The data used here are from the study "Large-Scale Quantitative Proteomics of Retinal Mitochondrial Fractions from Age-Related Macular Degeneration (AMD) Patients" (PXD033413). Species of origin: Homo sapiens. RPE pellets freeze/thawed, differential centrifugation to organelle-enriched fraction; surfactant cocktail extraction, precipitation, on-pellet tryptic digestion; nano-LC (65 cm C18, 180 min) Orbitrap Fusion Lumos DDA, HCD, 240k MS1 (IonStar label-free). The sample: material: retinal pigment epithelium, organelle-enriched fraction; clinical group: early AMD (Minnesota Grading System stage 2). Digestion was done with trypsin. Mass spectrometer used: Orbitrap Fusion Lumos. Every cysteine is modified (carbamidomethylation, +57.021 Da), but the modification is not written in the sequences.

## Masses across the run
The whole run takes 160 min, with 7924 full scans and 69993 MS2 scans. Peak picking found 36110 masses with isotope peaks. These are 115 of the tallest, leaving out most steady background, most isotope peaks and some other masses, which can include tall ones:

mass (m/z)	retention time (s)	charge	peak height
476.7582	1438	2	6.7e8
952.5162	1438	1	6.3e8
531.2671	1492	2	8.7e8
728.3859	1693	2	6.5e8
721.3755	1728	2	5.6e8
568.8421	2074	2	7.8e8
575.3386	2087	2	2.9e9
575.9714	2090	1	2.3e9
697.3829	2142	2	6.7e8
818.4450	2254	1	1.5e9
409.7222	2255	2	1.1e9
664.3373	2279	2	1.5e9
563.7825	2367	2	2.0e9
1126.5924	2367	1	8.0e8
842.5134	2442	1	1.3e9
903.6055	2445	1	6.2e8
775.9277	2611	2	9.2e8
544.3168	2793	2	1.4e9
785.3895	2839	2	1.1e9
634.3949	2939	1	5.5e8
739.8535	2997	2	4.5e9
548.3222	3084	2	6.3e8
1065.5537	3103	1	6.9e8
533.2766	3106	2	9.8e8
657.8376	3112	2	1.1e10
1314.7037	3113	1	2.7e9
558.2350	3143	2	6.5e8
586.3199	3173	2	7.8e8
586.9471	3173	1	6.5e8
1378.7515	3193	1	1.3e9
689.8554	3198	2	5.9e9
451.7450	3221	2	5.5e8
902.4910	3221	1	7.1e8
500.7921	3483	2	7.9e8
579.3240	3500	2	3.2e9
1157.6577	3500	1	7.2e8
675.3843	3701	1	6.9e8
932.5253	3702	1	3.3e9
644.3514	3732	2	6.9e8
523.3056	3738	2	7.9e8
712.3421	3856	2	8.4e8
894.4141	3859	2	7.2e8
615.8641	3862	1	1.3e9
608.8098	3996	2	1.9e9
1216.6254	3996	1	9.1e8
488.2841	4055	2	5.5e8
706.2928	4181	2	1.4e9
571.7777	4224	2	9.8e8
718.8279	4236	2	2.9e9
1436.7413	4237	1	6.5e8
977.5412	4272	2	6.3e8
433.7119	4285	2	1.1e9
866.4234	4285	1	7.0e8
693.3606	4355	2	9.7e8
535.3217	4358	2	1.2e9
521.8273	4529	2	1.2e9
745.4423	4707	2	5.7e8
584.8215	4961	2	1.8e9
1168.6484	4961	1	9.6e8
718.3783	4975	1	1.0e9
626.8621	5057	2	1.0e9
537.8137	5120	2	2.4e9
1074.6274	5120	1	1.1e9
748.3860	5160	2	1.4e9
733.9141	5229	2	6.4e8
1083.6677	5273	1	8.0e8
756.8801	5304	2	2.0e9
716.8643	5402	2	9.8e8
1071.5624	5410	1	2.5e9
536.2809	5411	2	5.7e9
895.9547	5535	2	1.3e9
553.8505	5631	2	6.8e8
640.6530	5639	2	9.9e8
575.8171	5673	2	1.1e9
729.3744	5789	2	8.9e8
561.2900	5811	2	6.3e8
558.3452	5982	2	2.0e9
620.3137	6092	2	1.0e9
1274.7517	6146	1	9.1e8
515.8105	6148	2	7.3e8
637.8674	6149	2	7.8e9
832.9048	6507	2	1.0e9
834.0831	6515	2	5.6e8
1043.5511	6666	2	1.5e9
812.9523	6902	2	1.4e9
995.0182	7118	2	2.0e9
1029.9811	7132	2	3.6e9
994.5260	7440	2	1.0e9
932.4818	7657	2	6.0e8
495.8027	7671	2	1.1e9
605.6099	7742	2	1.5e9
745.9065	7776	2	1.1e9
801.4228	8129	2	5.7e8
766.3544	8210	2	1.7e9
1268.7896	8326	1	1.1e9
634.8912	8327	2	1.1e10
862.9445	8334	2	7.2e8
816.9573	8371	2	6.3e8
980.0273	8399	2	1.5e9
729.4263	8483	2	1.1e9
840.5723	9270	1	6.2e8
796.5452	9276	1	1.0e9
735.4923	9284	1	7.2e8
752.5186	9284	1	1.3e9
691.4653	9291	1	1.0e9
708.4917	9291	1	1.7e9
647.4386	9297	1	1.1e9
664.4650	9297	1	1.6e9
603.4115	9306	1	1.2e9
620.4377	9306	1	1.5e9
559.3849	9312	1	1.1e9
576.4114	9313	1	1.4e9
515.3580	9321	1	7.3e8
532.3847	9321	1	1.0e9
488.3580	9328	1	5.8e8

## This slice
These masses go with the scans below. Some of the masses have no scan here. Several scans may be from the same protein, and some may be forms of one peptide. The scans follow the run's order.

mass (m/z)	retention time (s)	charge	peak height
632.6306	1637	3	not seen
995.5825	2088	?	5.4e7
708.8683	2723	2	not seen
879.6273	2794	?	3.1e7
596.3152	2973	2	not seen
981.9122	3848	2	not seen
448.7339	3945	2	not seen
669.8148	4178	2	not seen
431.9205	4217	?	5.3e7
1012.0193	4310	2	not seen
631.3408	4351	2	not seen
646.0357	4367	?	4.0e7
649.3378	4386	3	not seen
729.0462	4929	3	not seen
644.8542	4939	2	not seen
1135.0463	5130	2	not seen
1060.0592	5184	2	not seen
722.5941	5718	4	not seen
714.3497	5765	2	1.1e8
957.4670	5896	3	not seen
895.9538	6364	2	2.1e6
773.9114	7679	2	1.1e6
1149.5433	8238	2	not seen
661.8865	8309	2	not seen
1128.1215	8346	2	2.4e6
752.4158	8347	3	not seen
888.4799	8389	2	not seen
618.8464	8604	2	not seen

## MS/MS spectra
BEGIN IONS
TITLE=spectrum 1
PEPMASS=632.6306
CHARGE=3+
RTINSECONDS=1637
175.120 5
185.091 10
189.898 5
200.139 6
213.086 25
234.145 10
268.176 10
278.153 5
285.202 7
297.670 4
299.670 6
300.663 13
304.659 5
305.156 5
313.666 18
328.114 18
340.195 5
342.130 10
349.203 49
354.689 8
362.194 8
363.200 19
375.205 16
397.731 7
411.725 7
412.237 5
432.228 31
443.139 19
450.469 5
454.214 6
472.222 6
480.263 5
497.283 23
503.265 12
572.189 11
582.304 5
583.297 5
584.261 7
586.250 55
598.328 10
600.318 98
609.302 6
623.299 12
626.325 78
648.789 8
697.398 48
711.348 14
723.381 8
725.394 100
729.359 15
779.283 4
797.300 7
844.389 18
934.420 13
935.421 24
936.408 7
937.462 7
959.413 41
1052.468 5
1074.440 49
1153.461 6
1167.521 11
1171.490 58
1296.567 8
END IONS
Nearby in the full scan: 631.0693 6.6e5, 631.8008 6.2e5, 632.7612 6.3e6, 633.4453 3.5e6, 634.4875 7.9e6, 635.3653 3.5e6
Assigned peaks: 725.394 is b6, 600.318 is y6, 626.325 is b5, 1171.490 is y11, 586.250 is y11(2+), 1074.440 is y10, 697.398 is a6, 959.413 is y9, 432.228 is y4, 213.086 is internal PD, 497.283 is b4, 363.200 is b6(2+), 443.139 is internal PDDD, 844.389 is y8, 313.666 is b5(2+), 328.114 is internal PDD, 375.205 is y3, 729.359 is y7, 711.348 is y7-18, 300.663 is y6(2+), 503.265 is y5, 1167.521 is b10, 185.091 is internal PD-28, 598.328 is a5, 342.130 is internal PDE, 268.176 is b2-17, 648.789 is b11(2+), 354.689 is b6-17(2+), 1296.567 is b11, 411.725 is b7(2+), 584.261 is b10(2+), 285.202 is b2, 454.214 is internal PAGPM, 609.302 is b5-17, 305.156 is b5-17(2+), 278.153 is y2, 304.659 is b5-18(2+)
Interpretation: KRPDEVPDDDEPAGPMK
Conf.: 99%
Competing matches: none in contention
Protein: Neuroplastin (NPTN, Q9Y639)

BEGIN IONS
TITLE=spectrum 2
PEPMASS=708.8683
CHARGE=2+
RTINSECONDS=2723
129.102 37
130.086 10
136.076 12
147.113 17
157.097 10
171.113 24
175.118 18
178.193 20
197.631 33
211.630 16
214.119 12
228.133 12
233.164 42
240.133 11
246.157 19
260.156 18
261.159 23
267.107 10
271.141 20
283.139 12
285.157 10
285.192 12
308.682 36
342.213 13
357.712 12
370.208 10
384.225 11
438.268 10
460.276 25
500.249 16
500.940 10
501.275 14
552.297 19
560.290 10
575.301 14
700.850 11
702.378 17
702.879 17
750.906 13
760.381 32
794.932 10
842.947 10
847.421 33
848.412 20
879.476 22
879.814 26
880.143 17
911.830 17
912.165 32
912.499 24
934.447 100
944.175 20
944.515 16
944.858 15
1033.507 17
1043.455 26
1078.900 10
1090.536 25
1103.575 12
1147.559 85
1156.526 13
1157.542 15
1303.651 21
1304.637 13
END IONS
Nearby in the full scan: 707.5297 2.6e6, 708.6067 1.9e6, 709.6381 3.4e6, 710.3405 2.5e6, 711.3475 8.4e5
Assigned peaks: 934.447 is y9, 1147.559 is y12, 129.102 is y1-18, 847.421 is y8, 760.381 is y7, 1090.536 is y11, 460.276 is y4, 171.113 is b2, 1303.651 is y14, 271.141 is internal GVGG, 147.113 is y1, 1033.507 is y10, 575.301 is y5, 214.119 is internal GVG, 384.225 is b5, 130.086 is y1-17
Interpretation: IGVGGVSSGQDALEK
Conf.: 99%
Competing matches: none in contention
Protein: Dihydroorotate dehydrogenase (quinone), mitochondrial (DHODH, Q02127)

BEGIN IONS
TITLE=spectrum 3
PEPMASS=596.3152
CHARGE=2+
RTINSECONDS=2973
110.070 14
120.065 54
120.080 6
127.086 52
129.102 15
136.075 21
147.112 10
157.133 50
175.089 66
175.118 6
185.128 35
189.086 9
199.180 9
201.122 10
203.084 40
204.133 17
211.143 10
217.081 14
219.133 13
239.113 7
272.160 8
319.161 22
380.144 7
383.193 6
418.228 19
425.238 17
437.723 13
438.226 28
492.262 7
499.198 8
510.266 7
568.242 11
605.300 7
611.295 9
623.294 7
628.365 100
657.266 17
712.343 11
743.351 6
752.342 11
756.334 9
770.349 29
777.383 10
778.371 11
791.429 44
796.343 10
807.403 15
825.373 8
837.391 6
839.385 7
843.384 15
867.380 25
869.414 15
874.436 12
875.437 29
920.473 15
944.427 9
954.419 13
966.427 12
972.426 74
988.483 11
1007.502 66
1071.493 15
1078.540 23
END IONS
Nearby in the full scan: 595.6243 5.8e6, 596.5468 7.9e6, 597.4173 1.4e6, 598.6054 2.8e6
Assigned peaks: 628.365 is y6, 1007.502 is y9, 157.133 is a2, 791.429 is y7, 185.128 is b2, 1078.540 is y10, 319.161 is y3, 136.075 is imm. Y, 418.228 is y4, 204.133 is y2, 425.238 is internal PIVD, 129.102 is y1-18, 920.473 is y8, 147.112 is y1, 272.160 is b3, 380.144 is internal SEY, 383.193 is b4-18
Interpretation: LASEYPIVDGK
Conf.: 99%
Competing matches: none in contention
Protein: Hydroxymethylglutaryl-CoA synthase, mitochondrial (HMGCS2, P54868)

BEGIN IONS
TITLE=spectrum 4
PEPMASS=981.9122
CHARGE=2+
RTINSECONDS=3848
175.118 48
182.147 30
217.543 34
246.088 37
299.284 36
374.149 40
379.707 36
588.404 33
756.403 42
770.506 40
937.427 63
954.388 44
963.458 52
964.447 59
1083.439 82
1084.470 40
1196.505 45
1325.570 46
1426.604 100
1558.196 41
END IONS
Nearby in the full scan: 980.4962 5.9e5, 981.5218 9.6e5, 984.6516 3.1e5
Assigned peaks: 1426.604 is y12, 1083.439 is y9, 1325.570 is y11, 1196.505 is y10, 954.388 is y8, 374.149 is b3, 246.088 is b2
Interpretation: MNQYTEIETCVECSAK
Conf.: 90%
Competing matches: none in contention
Protein: Mitochondrial Rho GTPase 1 (RHOT1, Q8IXI2)

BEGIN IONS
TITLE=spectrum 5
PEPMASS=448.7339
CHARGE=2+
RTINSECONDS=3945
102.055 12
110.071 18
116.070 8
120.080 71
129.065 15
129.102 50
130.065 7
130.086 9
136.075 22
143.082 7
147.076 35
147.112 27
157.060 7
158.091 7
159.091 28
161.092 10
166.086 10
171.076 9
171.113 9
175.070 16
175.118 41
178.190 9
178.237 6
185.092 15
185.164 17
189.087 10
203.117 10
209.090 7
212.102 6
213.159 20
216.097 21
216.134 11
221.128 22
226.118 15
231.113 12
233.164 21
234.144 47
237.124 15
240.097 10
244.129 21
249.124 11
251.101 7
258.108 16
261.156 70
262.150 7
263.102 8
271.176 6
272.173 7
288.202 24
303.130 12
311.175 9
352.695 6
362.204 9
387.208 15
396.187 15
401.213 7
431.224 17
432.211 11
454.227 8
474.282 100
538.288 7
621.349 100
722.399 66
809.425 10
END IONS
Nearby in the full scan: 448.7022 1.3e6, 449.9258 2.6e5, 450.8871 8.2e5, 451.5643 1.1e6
Assigned peaks: 621.349 is y4, 474.282 is y3, 120.080 is imm. F, 722.399 is y5, 175.118 is y1, 147.076 is a2, 159.091 is imm. W, 288.202 is y2, 221.128 is internal TF-28, 258.108 is b3-18, 175.070 is b2, 231.113 is internal TF-18, 249.124 is internal TF, 189.087 is internal ST, 161.092 is internal ST-28, 809.425 is y6, 311.175 is y4(2+), 171.076 is internal ST-18, 157.060 is b2-18, 158.091 is y1-17, 352.695 is y5-18(2+), 271.176 is y2-17
Interpretation: SSTFWLR
Conf.: 99%
Competing matches: none in contention
Protein: Mitochondrial Rho GTPase 1 (RHOT1, Q8IXI2)

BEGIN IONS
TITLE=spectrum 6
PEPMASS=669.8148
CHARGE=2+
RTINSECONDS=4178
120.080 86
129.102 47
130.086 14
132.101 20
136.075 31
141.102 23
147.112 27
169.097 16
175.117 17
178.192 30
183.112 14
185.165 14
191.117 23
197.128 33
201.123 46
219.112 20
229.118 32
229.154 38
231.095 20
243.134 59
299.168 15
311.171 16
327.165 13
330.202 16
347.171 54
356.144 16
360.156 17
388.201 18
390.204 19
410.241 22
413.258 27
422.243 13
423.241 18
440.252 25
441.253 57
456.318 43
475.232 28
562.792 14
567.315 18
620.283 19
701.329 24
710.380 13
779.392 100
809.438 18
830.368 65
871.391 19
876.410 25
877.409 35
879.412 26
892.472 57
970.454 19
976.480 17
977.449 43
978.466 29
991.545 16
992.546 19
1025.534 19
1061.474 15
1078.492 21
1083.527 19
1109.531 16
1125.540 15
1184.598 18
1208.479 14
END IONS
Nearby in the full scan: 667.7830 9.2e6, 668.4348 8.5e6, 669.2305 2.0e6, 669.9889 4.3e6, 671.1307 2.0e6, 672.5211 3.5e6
Assigned peaks: 120.080 is imm. F, 830.368 is b7, 243.134 is y2-18, 977.449 is b8, 475.232 is b4, 701.329 is b6, 1078.492 is b9, 132.101 is y1, 620.283 is y5-18, 388.201 is b3, 356.144 is internal PEE, 1061.474 is b9-17
Interpretation: KCVSPEEFTEI
Conf.: 99%
Competing matches: none in contention
Protein: Hydroxymethylglutaryl-CoA synthase, mitochondrial (HMGCS2, P54868)

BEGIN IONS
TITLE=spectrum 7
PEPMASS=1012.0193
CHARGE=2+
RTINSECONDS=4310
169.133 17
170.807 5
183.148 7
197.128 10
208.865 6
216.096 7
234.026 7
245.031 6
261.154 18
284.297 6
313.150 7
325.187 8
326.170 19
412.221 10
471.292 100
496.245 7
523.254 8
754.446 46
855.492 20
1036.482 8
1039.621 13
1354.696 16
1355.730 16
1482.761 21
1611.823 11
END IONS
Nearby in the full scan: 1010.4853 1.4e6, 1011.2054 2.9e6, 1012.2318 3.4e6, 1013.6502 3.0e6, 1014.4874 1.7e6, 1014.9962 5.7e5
Assigned peaks: 471.292 is y4, 754.446 is y7, 1482.761 is y15, 855.492 is y8, 326.170 is internal PVE, 261.154 is y2, 169.133 is internal PV-28, 1354.696 is y13, 1039.621 is y10, 1611.823 is y16, 197.128 is internal PV, 412.221 is b5, 325.187 is internal PIN, 523.254 is b6-18, 313.150 is b4, 216.096 is b3
Interpretation: SGAPVEGAGEEALTPSVPINK
Conf.: 99%
Competing matches: none in contention
Protein: DNA topoisomerase 2-beta (TOP2B, Q02880)

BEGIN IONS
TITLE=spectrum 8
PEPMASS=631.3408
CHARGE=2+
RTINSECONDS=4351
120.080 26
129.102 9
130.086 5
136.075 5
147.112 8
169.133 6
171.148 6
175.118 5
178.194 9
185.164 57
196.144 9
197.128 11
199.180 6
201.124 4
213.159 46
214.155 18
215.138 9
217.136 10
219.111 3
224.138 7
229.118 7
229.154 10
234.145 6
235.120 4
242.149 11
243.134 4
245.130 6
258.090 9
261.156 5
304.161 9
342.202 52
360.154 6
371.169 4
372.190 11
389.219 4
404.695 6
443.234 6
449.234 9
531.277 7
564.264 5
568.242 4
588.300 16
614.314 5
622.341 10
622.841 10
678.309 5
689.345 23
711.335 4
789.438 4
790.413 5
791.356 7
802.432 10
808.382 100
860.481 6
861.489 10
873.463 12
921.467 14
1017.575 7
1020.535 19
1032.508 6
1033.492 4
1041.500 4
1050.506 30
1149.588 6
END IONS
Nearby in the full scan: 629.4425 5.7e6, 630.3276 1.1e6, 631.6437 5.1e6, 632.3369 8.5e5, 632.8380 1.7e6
Assigned peaks: 120.080 is imm. F, 689.345 is y7, 1020.535 is y10, 214.155 is a2, 588.300 is y6, 873.463 is y9, 372.190 is b3-17, 242.149 is b2, 802.432 is y8, 622.841 is precursor-18(2+) isotope, 622.341 is precursor-18(2+), 129.102 is y1-18, 147.112 is y1, 224.138 is b2-18, 531.277 is y5, 234.145 is y2, 443.234 is b4-17, 130.086 is y1-17, 389.219 is b3
Interpretation: QLFALTGPAESK
Conf.: 99%
Competing matches: none in contention
Protein: Guanine nucleotide-binding protein G(z) subunit alpha (GNAZ, P19086)

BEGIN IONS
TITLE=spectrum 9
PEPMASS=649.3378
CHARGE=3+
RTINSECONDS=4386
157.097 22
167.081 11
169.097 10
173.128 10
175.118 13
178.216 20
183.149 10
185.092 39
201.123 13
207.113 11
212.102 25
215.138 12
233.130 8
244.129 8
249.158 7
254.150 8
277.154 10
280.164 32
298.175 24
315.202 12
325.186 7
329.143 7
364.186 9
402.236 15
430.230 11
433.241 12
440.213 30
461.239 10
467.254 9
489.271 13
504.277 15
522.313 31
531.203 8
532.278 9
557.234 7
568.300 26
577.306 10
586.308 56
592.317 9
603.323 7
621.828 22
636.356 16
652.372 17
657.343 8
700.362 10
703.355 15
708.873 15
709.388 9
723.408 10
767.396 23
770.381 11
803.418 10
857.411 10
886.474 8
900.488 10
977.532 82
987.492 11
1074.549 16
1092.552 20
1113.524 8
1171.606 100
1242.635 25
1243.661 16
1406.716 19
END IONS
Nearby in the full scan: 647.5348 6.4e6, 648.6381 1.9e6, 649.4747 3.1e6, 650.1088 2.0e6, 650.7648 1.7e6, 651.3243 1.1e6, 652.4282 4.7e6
Assigned peaks: 1171.606 is y11, 586.308 is y11(2+), 568.300 is y16(3+), 1242.635 is y12, 298.175 is y3-17, 621.828 is y12(2+), 652.372 is y6, 1074.549 is y10, 402.236 is y4, 703.355 is y13(2+), 201.123 is y2-17, 315.202 is y3, 723.408 is y7, 461.239 is internal PSIY, 803.418 is y15(2+), 577.306 is y11-18(2+), 532.278 is internal PSIYA, 364.186 is internal SIY, 254.150 is internal GVP, 886.474 is y8, 244.129 is b3, 249.158 is y5-18(2+)
Interpretation: SGVPSIYAPSTYAHLSPAK
Conf.: 99%
Competing matches: none in contention
Protein: Lipolysis-stimulated lipoprotein receptor (LSR, Q86X29)

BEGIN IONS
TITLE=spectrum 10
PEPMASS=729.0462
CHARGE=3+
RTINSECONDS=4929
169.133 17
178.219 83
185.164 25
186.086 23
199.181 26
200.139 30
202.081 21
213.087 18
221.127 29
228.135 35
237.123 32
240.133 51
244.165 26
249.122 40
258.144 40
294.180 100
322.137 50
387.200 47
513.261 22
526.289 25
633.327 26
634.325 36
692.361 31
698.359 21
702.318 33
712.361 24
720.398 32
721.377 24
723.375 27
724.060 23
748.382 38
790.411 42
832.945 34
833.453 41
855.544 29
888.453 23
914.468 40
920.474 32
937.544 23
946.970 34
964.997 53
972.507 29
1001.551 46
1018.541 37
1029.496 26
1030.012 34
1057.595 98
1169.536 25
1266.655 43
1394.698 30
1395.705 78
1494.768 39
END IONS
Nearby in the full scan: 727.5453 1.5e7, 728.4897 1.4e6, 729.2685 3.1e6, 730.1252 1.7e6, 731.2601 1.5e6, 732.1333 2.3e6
Assigned peaks: 294.180 is y2, 1395.705 is b12, 240.133 is b2-18, 322.137 is internal TYG, 387.200 is y6-17(2+), 790.411 is y6, 258.144 is b2, 634.325 is y5, 920.474 is b8, 692.361 is b6, 1394.698 is y11, 723.375 is precursor-17(3+), 633.327 is y10(2+), 698.359 is b12(2+)
Interpretation: KETYGLVETFNLRPNEFK
Conf.: 90%
Competing matches: none in contention
Protein: ATP synthase mitochondrial F1 complex assembly factor 1 (ATPAF1, Q5TC12)

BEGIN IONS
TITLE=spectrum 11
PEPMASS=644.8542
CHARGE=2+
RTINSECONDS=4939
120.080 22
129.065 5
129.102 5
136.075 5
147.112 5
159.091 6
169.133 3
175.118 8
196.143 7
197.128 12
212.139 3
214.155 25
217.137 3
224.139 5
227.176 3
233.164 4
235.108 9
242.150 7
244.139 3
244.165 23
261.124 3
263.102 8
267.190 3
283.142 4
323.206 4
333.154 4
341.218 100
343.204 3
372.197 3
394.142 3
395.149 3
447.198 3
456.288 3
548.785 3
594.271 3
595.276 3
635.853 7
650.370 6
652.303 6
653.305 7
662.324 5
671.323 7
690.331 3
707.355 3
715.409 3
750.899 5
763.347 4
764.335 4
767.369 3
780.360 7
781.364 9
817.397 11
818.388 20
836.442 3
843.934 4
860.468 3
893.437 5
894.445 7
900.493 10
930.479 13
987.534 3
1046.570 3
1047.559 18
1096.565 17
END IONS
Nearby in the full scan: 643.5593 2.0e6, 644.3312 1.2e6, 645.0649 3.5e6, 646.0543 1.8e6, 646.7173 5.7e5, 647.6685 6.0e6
Assigned peaks: 341.218 is y3, 214.155 is a2, 244.165 is y2, 120.080 is imm. F, 818.388 is b7-17, 1047.559 is y9, 930.479 is b8-18, 817.397 is b7-18, 900.493 is y8, 242.150 is b2, 635.853 is precursor-18(2+), 147.112 is y1, 224.139 is b2-18, 129.102 is y1-18, 333.154 is internal FGQ, 323.206 is y3-18, 447.198 is internal FGQN, 715.409 is y6
Interpretation: QIFGQNFIPPK
Conf.: 99%
Competing matches: none in contention
Protein: Plasma membrane calcium-transporting ATPase 2 (ATP2B2, Q01814)

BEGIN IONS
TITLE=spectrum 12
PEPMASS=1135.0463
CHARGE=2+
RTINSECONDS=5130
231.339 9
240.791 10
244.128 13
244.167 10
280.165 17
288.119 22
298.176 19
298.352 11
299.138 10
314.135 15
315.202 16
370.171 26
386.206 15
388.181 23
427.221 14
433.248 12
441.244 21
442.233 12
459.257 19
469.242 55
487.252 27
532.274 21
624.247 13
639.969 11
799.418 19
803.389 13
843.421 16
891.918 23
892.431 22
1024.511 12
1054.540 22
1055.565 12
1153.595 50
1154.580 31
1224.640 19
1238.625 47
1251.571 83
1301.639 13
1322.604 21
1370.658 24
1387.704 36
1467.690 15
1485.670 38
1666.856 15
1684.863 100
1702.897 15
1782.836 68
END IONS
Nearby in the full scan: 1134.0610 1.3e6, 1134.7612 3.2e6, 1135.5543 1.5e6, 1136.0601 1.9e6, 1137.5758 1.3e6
Assigned peaks: 1684.863 is y16-98, 1251.571 is y11, 1782.836 is y16, 469.242 is b6-18, 1153.595 is y11-98, 1485.670 is y13, 1387.704 is y13-98, 487.252 is b6, 370.171 is b5-18, 891.918 is y16(2+), 388.181 is b5, 1322.604 is y12, 532.274 is internal PSIYA, 298.176 is y3-17, 1224.640 is y12-98, 459.257 is a6, 315.202 is y3, 244.128 is b3
Interpretation: AATSGVPSIYAPSTYAHLS[+79.9663]PAK
Conf.: 70%
Competing matches: none in contention
Protein: Lipolysis-stimulated lipoprotein receptor (LSR, Q86X29), if the peptide is right

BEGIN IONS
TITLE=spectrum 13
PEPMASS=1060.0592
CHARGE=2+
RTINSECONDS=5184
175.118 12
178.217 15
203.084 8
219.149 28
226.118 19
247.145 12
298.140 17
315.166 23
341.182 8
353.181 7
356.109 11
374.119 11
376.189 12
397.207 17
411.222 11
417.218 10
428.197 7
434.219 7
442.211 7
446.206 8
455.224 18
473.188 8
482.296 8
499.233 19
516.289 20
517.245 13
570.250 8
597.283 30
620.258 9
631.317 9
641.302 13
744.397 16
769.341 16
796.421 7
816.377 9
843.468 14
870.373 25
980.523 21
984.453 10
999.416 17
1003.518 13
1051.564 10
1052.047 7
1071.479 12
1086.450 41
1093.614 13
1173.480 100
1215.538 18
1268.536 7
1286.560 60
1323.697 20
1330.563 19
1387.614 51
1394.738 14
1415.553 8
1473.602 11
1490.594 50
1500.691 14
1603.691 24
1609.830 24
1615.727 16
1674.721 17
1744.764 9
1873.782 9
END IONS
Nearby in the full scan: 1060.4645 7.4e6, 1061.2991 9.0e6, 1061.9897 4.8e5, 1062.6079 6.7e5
Assigned peaks: 1609.830 is y15, 980.523 is y9, 1323.697 is y12, 516.289 is y5, 744.397 is y7, 1394.738 is y13, 843.468 is y8, 1093.614 is y10, 1003.518 is y19(2+), 175.118 is y1, 411.222 is b4, 417.218 is y4, 631.317 is y6, 796.421 is b8
Interpretation: IPAEVSQATELHVLDVAGNR
Conf.: 99%
Competing matches: none in contention
Protein: Leucine-rich repeat-containing protein 1 (LRRC1, Q9BTT6)
Probable co-eluting peptide: FVEEDLTLSSETGDYCVR (2+, m/z 1060.48): 247.145 is b2, 376.189 is b3, 434.219 is y3, 597.283 is y4, 620.258 is b5, 870.373 is y7, 999.416 is y8, 1086.450 is y9, 1173.480 is y10, 1286.560 is y11, 1387.614 is y12, 1500.691 is y13, 1615.727 is y14, 1744.764 is y15

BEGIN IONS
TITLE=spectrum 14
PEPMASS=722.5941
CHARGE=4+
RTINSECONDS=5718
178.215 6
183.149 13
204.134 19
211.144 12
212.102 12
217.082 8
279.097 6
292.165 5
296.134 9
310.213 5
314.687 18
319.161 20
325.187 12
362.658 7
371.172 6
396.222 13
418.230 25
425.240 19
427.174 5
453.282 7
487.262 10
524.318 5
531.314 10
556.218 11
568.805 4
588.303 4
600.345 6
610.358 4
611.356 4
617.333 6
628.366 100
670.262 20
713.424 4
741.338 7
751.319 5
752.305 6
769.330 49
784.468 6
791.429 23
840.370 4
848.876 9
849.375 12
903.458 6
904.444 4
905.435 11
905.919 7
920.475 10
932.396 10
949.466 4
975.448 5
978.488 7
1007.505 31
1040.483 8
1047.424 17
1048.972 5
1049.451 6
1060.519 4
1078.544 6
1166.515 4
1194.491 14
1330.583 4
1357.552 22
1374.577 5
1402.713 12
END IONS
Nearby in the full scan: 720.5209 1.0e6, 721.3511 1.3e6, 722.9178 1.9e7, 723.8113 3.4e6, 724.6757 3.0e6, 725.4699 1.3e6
Against scan 3, this peptide measures about 1695.73 Da heavier. The peaks in common include that scan's y2, y3, y4, y6, y7, y8, y9 and y10.
Assigned peaks: 628.366 is y6, 769.330 is b7, 1007.505 is y9, 418.230 is y4, 791.429 is y7, 1357.552 is b11, 319.161 is y3, 670.262 is b6, 204.134 is y2, 425.240 is internal PIVD, 314.687 is y6(2+), 1047.424 is b9, 1194.491 is b10, 183.149 is internal PI-28, 396.222 is y7(2+), 1402.713 is y13, 325.187 is internal PNL, 211.144 is internal PI, 212.102 is internal PN, 849.375 is b14(2+) isotope, 556.218 is b5, 932.396 is b8, 531.314 is y5, 920.475 is y8, 848.876 is b14(2+), 296.134 is b3, 217.082 is internal SE, 453.282 is internal KPNL, 978.488 is y17(2+), 741.338 is a7, 752.305 is b7-17, 1078.544 is y10, 279.097 is internal YD, 751.319 is b7-18, 1048.972 is b18(2+), 292.165 is internal YK, 975.448 is b17-18(2+), 310.213 is internal PIV, 427.174 is b4, 840.370 is b14-17(2+), 610.358 is y6-18
Interpretation: GTHMENVYDFYKPNLASEYPIVDGK
Conf.: 99%
Competing matches: none in contention
Protein: Hydroxymethylglutaryl-CoA synthase, mitochondrial (HMGCS2, P54868)

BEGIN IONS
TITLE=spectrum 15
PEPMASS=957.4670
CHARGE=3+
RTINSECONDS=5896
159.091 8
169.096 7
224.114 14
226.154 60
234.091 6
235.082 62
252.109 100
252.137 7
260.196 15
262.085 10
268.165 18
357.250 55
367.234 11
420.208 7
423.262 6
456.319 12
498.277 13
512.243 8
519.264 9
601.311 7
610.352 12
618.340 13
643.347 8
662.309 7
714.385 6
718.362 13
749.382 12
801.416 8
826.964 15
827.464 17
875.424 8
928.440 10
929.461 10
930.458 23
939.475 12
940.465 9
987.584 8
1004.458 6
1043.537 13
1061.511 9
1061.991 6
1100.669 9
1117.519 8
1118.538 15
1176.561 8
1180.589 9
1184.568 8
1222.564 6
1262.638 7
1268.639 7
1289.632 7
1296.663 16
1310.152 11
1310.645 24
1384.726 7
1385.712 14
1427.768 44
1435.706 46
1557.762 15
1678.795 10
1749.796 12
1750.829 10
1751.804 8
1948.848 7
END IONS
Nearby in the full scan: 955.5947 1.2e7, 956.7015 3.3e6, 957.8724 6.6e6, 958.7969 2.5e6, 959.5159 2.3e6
Assigned peaks: 252.109 is b2, 235.082 is b2-17, 1435.706 is b13, 1310.645 is y24(2+) isotope, 930.458 is y8, 268.165 is internal PAV, 260.196 is y2, 1118.538 is y20-17(2+), 224.114 is a2, 718.362 is y13(2+), 1043.537 is y9, 618.340 is b6, 498.277 is internal PAVVM, 749.382 is b7, 1310.152 is y24(2+), 367.234 is internal PAVV, 1678.795 is y15, 1061.511 is y19(2+), 519.264 is b5, 1180.589 is y10, 1176.561 is y21(2+), 643.347 is y5, 875.424 is y16(2+), 801.416 is y7, 159.091 is imm. W, 1289.632 is b12-17, 169.096 is internal PA, 601.311 is b6-17, 714.385 is y6, 1004.458 is b9-18, 423.262 is y3
Interpretation: NHPAVVMWSVANEPASHLESAGYYLK
Conf.: 99%
Competing matches: none in contention
Protein: Beta-glucuronidase (GUSB, P08236)
Probable co-eluting peptide: TCPKPDDLPFSTVVPLK (2+, m/z 957.50): 262.085 is b2, 357.250 is y3, 456.319 is y4, 987.584 is y9, 1100.669 is y10, 1427.768 is y13, 1557.762 is b14

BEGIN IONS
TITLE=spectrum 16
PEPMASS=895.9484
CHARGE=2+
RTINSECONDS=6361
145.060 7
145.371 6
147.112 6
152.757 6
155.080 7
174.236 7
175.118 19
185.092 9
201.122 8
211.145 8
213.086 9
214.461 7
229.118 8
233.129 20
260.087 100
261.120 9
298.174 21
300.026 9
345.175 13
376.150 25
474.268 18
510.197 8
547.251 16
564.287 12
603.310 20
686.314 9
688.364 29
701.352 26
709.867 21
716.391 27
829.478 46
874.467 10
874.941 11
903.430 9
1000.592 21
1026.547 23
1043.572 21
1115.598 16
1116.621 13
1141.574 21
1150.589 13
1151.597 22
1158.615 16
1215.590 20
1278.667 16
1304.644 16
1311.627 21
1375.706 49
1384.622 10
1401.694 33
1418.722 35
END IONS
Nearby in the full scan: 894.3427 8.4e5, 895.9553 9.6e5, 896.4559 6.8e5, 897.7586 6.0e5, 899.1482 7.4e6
Assigned peaks: 260.087 is b3, 829.478 is y7, 1418.722 is y12, 1401.694 is y12-17, 716.391 is y6, 701.352 is y12-17(2+), 376.150 is internal PYD, 1026.547 is y9-17, 1141.574 is y10-17, 1043.572 is y9, 709.867 is y12(2+), 603.310 is y5, 233.129 is internal PY-28, 175.118 is y1, 474.268 is y4, 1158.615 is y10, 1304.644 is y11-17, 261.120 is internal PY, 229.118 is internal DL, 211.145 is internal LP, 201.122 is internal DL-28, 145.060 is b2
Interpretation: SGDLPYDGR[+0.9840]LLEEAVR
Conf.: 90%
Competing matches: none in contention
Protein: Lipolysis-stimulated lipoprotein receptor (LSR, Q86X29)

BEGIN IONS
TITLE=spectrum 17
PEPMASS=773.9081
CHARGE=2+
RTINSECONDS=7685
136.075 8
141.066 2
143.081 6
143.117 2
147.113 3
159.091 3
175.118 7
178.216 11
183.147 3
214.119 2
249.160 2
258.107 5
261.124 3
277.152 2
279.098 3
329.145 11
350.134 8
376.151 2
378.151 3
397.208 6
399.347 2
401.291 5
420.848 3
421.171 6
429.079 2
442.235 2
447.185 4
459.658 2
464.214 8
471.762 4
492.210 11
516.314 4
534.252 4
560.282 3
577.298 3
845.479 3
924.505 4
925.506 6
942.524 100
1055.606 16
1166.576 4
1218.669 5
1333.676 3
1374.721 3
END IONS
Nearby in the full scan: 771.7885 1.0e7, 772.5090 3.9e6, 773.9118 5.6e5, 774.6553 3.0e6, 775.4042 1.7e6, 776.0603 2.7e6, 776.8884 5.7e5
Assigned peaks: 942.524 is y8, 1055.606 is y9, 329.145 is b4, 492.210 is b5, 350.134 is internal ADY, 136.075 is imm. Y, 464.214 is a5, 175.118 is y1, 421.171 is internal AADY, 143.081 is b2, 925.506 is y8-17, 1218.669 is y10, 258.107 is internal AAD, 401.291 is y3, 924.505 is y8-18, 516.314 is y4, 471.762 is y8(2+), 845.479 is y7, 279.098 is internal DY, 214.119 is b3, 249.160 is internal YI-28, 277.152 is internal YI
Interpretation: AAADYIPTVEDILR
Conf.: 99%
Competing matches: none in contention
Protein: Guanine nucleotide-binding protein G(z) subunit alpha (GNAZ, P19086)

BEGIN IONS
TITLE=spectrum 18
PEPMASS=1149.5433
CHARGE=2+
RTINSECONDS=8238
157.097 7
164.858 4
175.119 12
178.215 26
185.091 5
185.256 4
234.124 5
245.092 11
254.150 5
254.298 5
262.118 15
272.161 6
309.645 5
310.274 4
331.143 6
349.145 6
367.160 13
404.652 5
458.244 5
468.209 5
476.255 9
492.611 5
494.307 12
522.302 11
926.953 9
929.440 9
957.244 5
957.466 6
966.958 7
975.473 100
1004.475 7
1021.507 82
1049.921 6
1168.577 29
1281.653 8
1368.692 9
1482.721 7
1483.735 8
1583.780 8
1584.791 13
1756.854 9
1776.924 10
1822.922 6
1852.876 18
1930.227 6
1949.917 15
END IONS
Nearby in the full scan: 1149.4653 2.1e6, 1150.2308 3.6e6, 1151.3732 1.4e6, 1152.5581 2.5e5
Assigned peaks: 975.473 is y17(2+), 1021.507 is y8, 1168.577 is y9, 1852.876 is y16, 262.118 is b2, 1949.917 is y17, 1584.791 is y13 isotope, 367.160 is internal PPGD, 175.119 is y1, 245.092 is b2-17, 1368.692 is y11, 926.953 is y16(2+), 1483.735 is y12 isotope, 1281.653 is y10, 1583.780 is y13, 157.097 is internal SP-28, 966.958 is y17-17(2+), 1004.475 is y8-17, 1482.721 is y12, 349.145 is b3, 331.143 is b3-18, 468.209 is internal PPGDT, 234.124 is a2, 185.091 is internal SP
Interpretation: NFSPPGDTNSLFPGTWYLER
Conf.: 99%
Competing matches: none in contention
Protein: Hydroxymethylglutaryl-CoA synthase, mitochondrial (HMGCS2, P54868)

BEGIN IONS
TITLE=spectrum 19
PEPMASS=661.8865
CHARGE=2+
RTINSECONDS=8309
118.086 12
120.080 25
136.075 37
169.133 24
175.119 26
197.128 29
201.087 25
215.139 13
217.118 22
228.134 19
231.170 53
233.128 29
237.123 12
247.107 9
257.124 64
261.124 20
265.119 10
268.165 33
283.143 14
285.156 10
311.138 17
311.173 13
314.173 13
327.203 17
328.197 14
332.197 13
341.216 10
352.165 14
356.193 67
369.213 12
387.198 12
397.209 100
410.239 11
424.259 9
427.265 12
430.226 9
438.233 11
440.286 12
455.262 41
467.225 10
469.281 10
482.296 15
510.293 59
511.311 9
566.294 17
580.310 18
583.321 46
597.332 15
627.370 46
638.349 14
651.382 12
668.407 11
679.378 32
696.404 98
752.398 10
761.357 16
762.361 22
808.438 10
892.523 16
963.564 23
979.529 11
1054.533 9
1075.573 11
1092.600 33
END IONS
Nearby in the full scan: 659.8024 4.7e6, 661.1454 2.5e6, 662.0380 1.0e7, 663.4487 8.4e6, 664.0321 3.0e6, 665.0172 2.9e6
Assigned peaks: 397.209 is internal PVAE, 696.404 is b7, 356.193 is b4, 257.124 is b3, 510.293 is internal PVAEI, 231.170 is y2, 627.370 is y6, 583.321 is b6, 455.262 is b5, 268.165 is internal PVA, 1092.600 is b11, 679.378 is b7-17, 963.564 is b10, 327.203 is internal QVV, 566.294 is b6-17, 892.523 is b9, 328.197 is a4, 314.173 is internal AEI, 427.265 is a5, 118.086 is y1, 440.286 is internal VVQI, 438.233 is b5-17, 668.407 is a7, 1075.573 is b11-17, 341.216 is internal VQI, 285.156 is internal GQV
Interpretation: AGQVVQIPVAEIV
Conf.: 99%
Competing matches: none in contention
Protein: Plasma membrane calcium-transporting ATPase 2 (ATP2B2, Q01814)

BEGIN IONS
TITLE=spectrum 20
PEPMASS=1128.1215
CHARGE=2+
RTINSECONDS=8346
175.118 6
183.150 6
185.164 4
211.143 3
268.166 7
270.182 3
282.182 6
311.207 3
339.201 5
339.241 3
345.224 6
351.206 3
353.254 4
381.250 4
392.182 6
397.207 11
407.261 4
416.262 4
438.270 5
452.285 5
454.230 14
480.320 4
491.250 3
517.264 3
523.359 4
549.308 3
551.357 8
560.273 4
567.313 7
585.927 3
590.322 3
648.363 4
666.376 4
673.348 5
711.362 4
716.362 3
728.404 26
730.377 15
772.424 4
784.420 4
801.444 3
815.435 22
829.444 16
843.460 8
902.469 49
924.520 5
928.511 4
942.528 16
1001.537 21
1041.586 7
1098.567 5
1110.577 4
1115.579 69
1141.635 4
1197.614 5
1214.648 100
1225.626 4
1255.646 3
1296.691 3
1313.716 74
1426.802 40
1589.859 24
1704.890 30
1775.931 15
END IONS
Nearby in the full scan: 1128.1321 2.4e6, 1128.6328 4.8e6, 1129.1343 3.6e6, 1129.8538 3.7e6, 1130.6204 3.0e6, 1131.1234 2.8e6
Assigned peaks: 1214.648 is y12, 1313.716 is y13, 1115.579 is y11, 902.469 is y9, 1426.802 is y14, 1704.890 is y16, 728.404 is y7, 1589.859 is y15, 815.435 is y8, 1001.537 is y10, 829.444 is b8, 942.528 is b9, 1775.931 is y17, 397.207 is internal PLAD, 551.357 is b6, 268.166 is internal LGP, 345.224 is y3, 175.118 is y1, 282.182 is internal PLA, 183.150 is internal PL-28, 392.182 is internal DYL, 924.520 is b9-18, 339.201 is internal GPLA, 1197.614 is y12-17, 560.273 is internal PLADY, 185.164 is a2, 381.250 is internal LGPL, 416.262 is y4, 666.376 is b7, 523.359 is a6, 480.320 is b5, 211.143 is internal PL, 1296.691 is y13-17, 491.250 is internal DYLV, 270.182 is b3
Interpretation: VLGPLADYLVVNVSSPNTAGLR
Conf.: 99%
Competing matches: none in contention
Protein: Dihydroorotate dehydrogenase (quinone), mitochondrial (DHODH, Q02127)

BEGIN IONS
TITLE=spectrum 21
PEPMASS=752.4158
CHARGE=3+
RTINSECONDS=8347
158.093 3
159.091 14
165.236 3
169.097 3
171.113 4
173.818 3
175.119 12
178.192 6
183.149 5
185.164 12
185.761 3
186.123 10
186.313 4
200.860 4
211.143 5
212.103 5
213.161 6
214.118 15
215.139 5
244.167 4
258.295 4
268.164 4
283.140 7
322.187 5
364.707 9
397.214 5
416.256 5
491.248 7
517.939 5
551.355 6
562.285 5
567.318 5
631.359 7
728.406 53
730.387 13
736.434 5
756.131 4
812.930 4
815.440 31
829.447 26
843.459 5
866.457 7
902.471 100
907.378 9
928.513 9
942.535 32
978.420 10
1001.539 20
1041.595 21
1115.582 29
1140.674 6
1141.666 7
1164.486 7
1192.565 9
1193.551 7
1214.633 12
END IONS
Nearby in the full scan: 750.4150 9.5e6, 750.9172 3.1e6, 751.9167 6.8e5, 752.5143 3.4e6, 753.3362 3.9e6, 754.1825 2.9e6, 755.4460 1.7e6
Same neutral mass as scan 20, in a different charge state and at about the same time. Recurring here: scan 20's y1, y4, y7, y8, y9, y10, y11 and y12.
Assigned peaks: 902.471 is y9, 728.406 is y7, 942.535 is b9, 815.440 is y8, 1115.582 is y11, 829.447 is b8, 1041.595 is b10, 1001.539 is y10, 214.118 is internal VN, 175.119 is y1, 185.164 is a2, 1214.633 is y12, 186.123 is internal VN-28, 364.707 is y7(2+), 491.248 is internal DYLV, 631.359 is y6, 213.161 is b2, 551.355 is b6, 1140.674 is b11, 416.256 is y4, 183.149 is internal PL-28, 211.143 is internal PL, 212.103 is internal PN, 268.164 is internal LGP, 171.113 is internal LG, 158.093 is y1-17
Interpretation: VLGPLADYLVVNVSSPNTAGLR
Conf.: 99%
Competing matches: none in contention
Protein: Dihydroorotate dehydrogenase (quinone), mitochondrial (DHODH, Q02127)

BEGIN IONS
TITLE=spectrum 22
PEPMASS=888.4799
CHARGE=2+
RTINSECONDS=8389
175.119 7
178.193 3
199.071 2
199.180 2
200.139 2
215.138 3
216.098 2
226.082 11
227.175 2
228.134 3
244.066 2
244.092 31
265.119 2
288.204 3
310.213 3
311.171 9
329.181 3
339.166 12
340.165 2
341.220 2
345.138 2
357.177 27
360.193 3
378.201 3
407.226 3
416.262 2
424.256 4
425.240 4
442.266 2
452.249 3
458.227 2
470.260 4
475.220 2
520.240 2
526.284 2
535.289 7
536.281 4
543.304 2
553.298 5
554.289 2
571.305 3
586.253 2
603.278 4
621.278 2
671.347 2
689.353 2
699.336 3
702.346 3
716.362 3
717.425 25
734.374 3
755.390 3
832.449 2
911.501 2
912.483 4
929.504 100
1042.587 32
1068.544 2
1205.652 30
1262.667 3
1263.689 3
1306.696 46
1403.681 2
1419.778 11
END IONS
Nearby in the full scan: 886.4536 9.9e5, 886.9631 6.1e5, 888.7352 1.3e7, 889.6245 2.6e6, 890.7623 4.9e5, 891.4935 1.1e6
Assigned peaks: 929.504 is y8, 1306.696 is y11, 1042.587 is y9, 244.092 is b2, 1205.652 is y10, 357.177 is b3, 717.425 is y6, 339.166 is b3-18, 226.082 is b2-18, 1419.778 is y12, 175.119 is y1, 553.298 is b5-18, 470.260 is b4, 912.483 is y8-17, 716.362 is b6-18, 329.181 is a3, 215.138 is internal LT, 571.305 is b5, 360.193 is internal LTY-18, 288.204 is y2, 228.134 is internal NL, 378.201 is internal LTY, 734.374 is b6, 452.249 is b4-18, 199.180 is internal LL-28, 911.501 is y8-18, 341.220 is internal NLL, 200.139 is internal NL-28, 216.098 is a2, 442.266 is a4, 265.119 is internal TY, 832.449 is y7, 416.262 is y3, 227.175 is internal LL
Interpretation: ENLLTYLPDSLTQLR
Conf.: 99%
Competing matches: none in contention
Protein: Leucine-rich repeat-containing protein 1 (LRRC1, Q9BTT6)

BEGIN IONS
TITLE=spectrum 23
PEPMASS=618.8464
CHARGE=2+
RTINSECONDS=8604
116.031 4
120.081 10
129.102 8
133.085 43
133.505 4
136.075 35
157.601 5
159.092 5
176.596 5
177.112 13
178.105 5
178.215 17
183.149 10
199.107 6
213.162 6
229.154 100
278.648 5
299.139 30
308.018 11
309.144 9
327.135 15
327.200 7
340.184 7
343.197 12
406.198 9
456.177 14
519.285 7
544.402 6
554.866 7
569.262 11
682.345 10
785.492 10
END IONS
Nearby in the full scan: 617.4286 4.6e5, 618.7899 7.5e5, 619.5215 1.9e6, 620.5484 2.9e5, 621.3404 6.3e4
Assigned peaks: 229.154 is y2, 136.075 is imm. Y, 299.139 is a2, 327.135 is b2, 456.177 is b3, 343.197 is y3, 569.262 is b4, 682.345 is b5, 406.198 is internal YEL, 519.285 is internal YELL, 213.162 is internal LV
Interpretation: YYELLLVNPI
Conf.: 99%
Competing matches: none in contention
Protein: Chloride channel CLIC-like protein 1 (CLCC1, Q96S66)

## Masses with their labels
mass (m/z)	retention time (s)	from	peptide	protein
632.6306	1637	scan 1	KRPDEVPDDDEPAGPMK	NPTN
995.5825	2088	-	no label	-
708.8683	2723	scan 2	IGVGGVSSGQDALEK	DHODH
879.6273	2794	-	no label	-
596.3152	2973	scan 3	LASEYPIVDGK	HMGCS2
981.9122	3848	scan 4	MNQYTEIETCVECSAK	RHOT1
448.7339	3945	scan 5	SSTFWLR	RHOT1
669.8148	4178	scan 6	KCVSPEEFTEI	HMGCS2
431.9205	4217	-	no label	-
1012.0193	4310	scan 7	SGAPVEGAGEEALTPSVPINK	TOP2B
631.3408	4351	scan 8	QLFALTGPAESK	GNAZ
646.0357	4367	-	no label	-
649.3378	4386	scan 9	SGVPSIYAPSTYAHLSPAK	LSR
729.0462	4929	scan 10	KETYGLVETFNLRPNEFK	ATPAF1
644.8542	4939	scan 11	QIFGQNFIPPK	ATP2B2
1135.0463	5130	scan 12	AATSGVPSIYAPSTYAHLS[+79.9663]PAK (uncertain)	LSR, if the peptide is right
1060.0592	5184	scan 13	IPAEVSQATELHVLDVAGNR	LRRC1
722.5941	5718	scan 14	GTHMENVYDFYKPNLASEYPIVDGK	HMGCS2
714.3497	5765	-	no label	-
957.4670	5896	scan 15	NHPAVVMWSVANEPASHLESAGYYLK	GUSB
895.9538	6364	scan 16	SGDLPYDGR[+0.9840]LLEEAVR	LSR
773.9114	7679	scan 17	AAADYIPTVEDILR	GNAZ
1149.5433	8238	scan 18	NFSPPGDTNSLFPGTWYLER	HMGCS2
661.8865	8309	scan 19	AGQVVQIPVAEIV	ATP2B2
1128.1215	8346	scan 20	VLGPLADYLVVNVSSPNTAGLR	DHODH
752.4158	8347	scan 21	VLGPLADYLVVNVSSPNTAGLR	DHODH
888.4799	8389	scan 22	ENLLTYLPDSLTQLR	LRRC1
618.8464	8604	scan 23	YYELLLVNPI	CLCC1

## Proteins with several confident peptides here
- Scans 2, 20 and 21: 2 peptides of Dihydroorotate dehydrogenase (quinone), mitochondrial (DHODH, Q02127). These scans cover residues 200-221 and 330-344 of its 395 residues.
- Scans 3, 6, 14 and 18: 4 peptides of Hydroxymethylglutaryl-CoA synthase, mitochondrial (HMGCS2, P54868). These scans cover residues 232-256, 453-463 and 475-494 of its 508 residues.
- Scans 4 and 5: 2 peptides of Mitochondrial Rho GTPase 1 (RHOT1, Q8IXI2). These scans cover residues 135-150 and 589-595 of its 618 residues.
- Scans 8 and 17: 2 peptides of Guanine nucleotide-binding protein G(z) subunit alpha (GNAZ, P19086). These scans cover residues 106-117 and 164-177 of its 355 residues.
- Scans 9 and 16: 2 peptides of Lipolysis-stimulated lipoprotein receptor (LSR, Q86X29). These scans cover residues 317-335 and 581-596 of its 649 residues. Scan 12 may belong here too.
- Scans 11 and 19: 2 peptides of Plasma membrane calcium-transporting ATPase 2 (ATP2B2, Q01814). These scans cover residues 80-90 and 197-209 of its 1243 residues.
- Scans 13 and 22: 2 peptides of Leucine-rich repeat-containing protein 1 (LRRC1, Q9BTT6). These scans cover residues 160-174 and 350-369 of its 524 residues.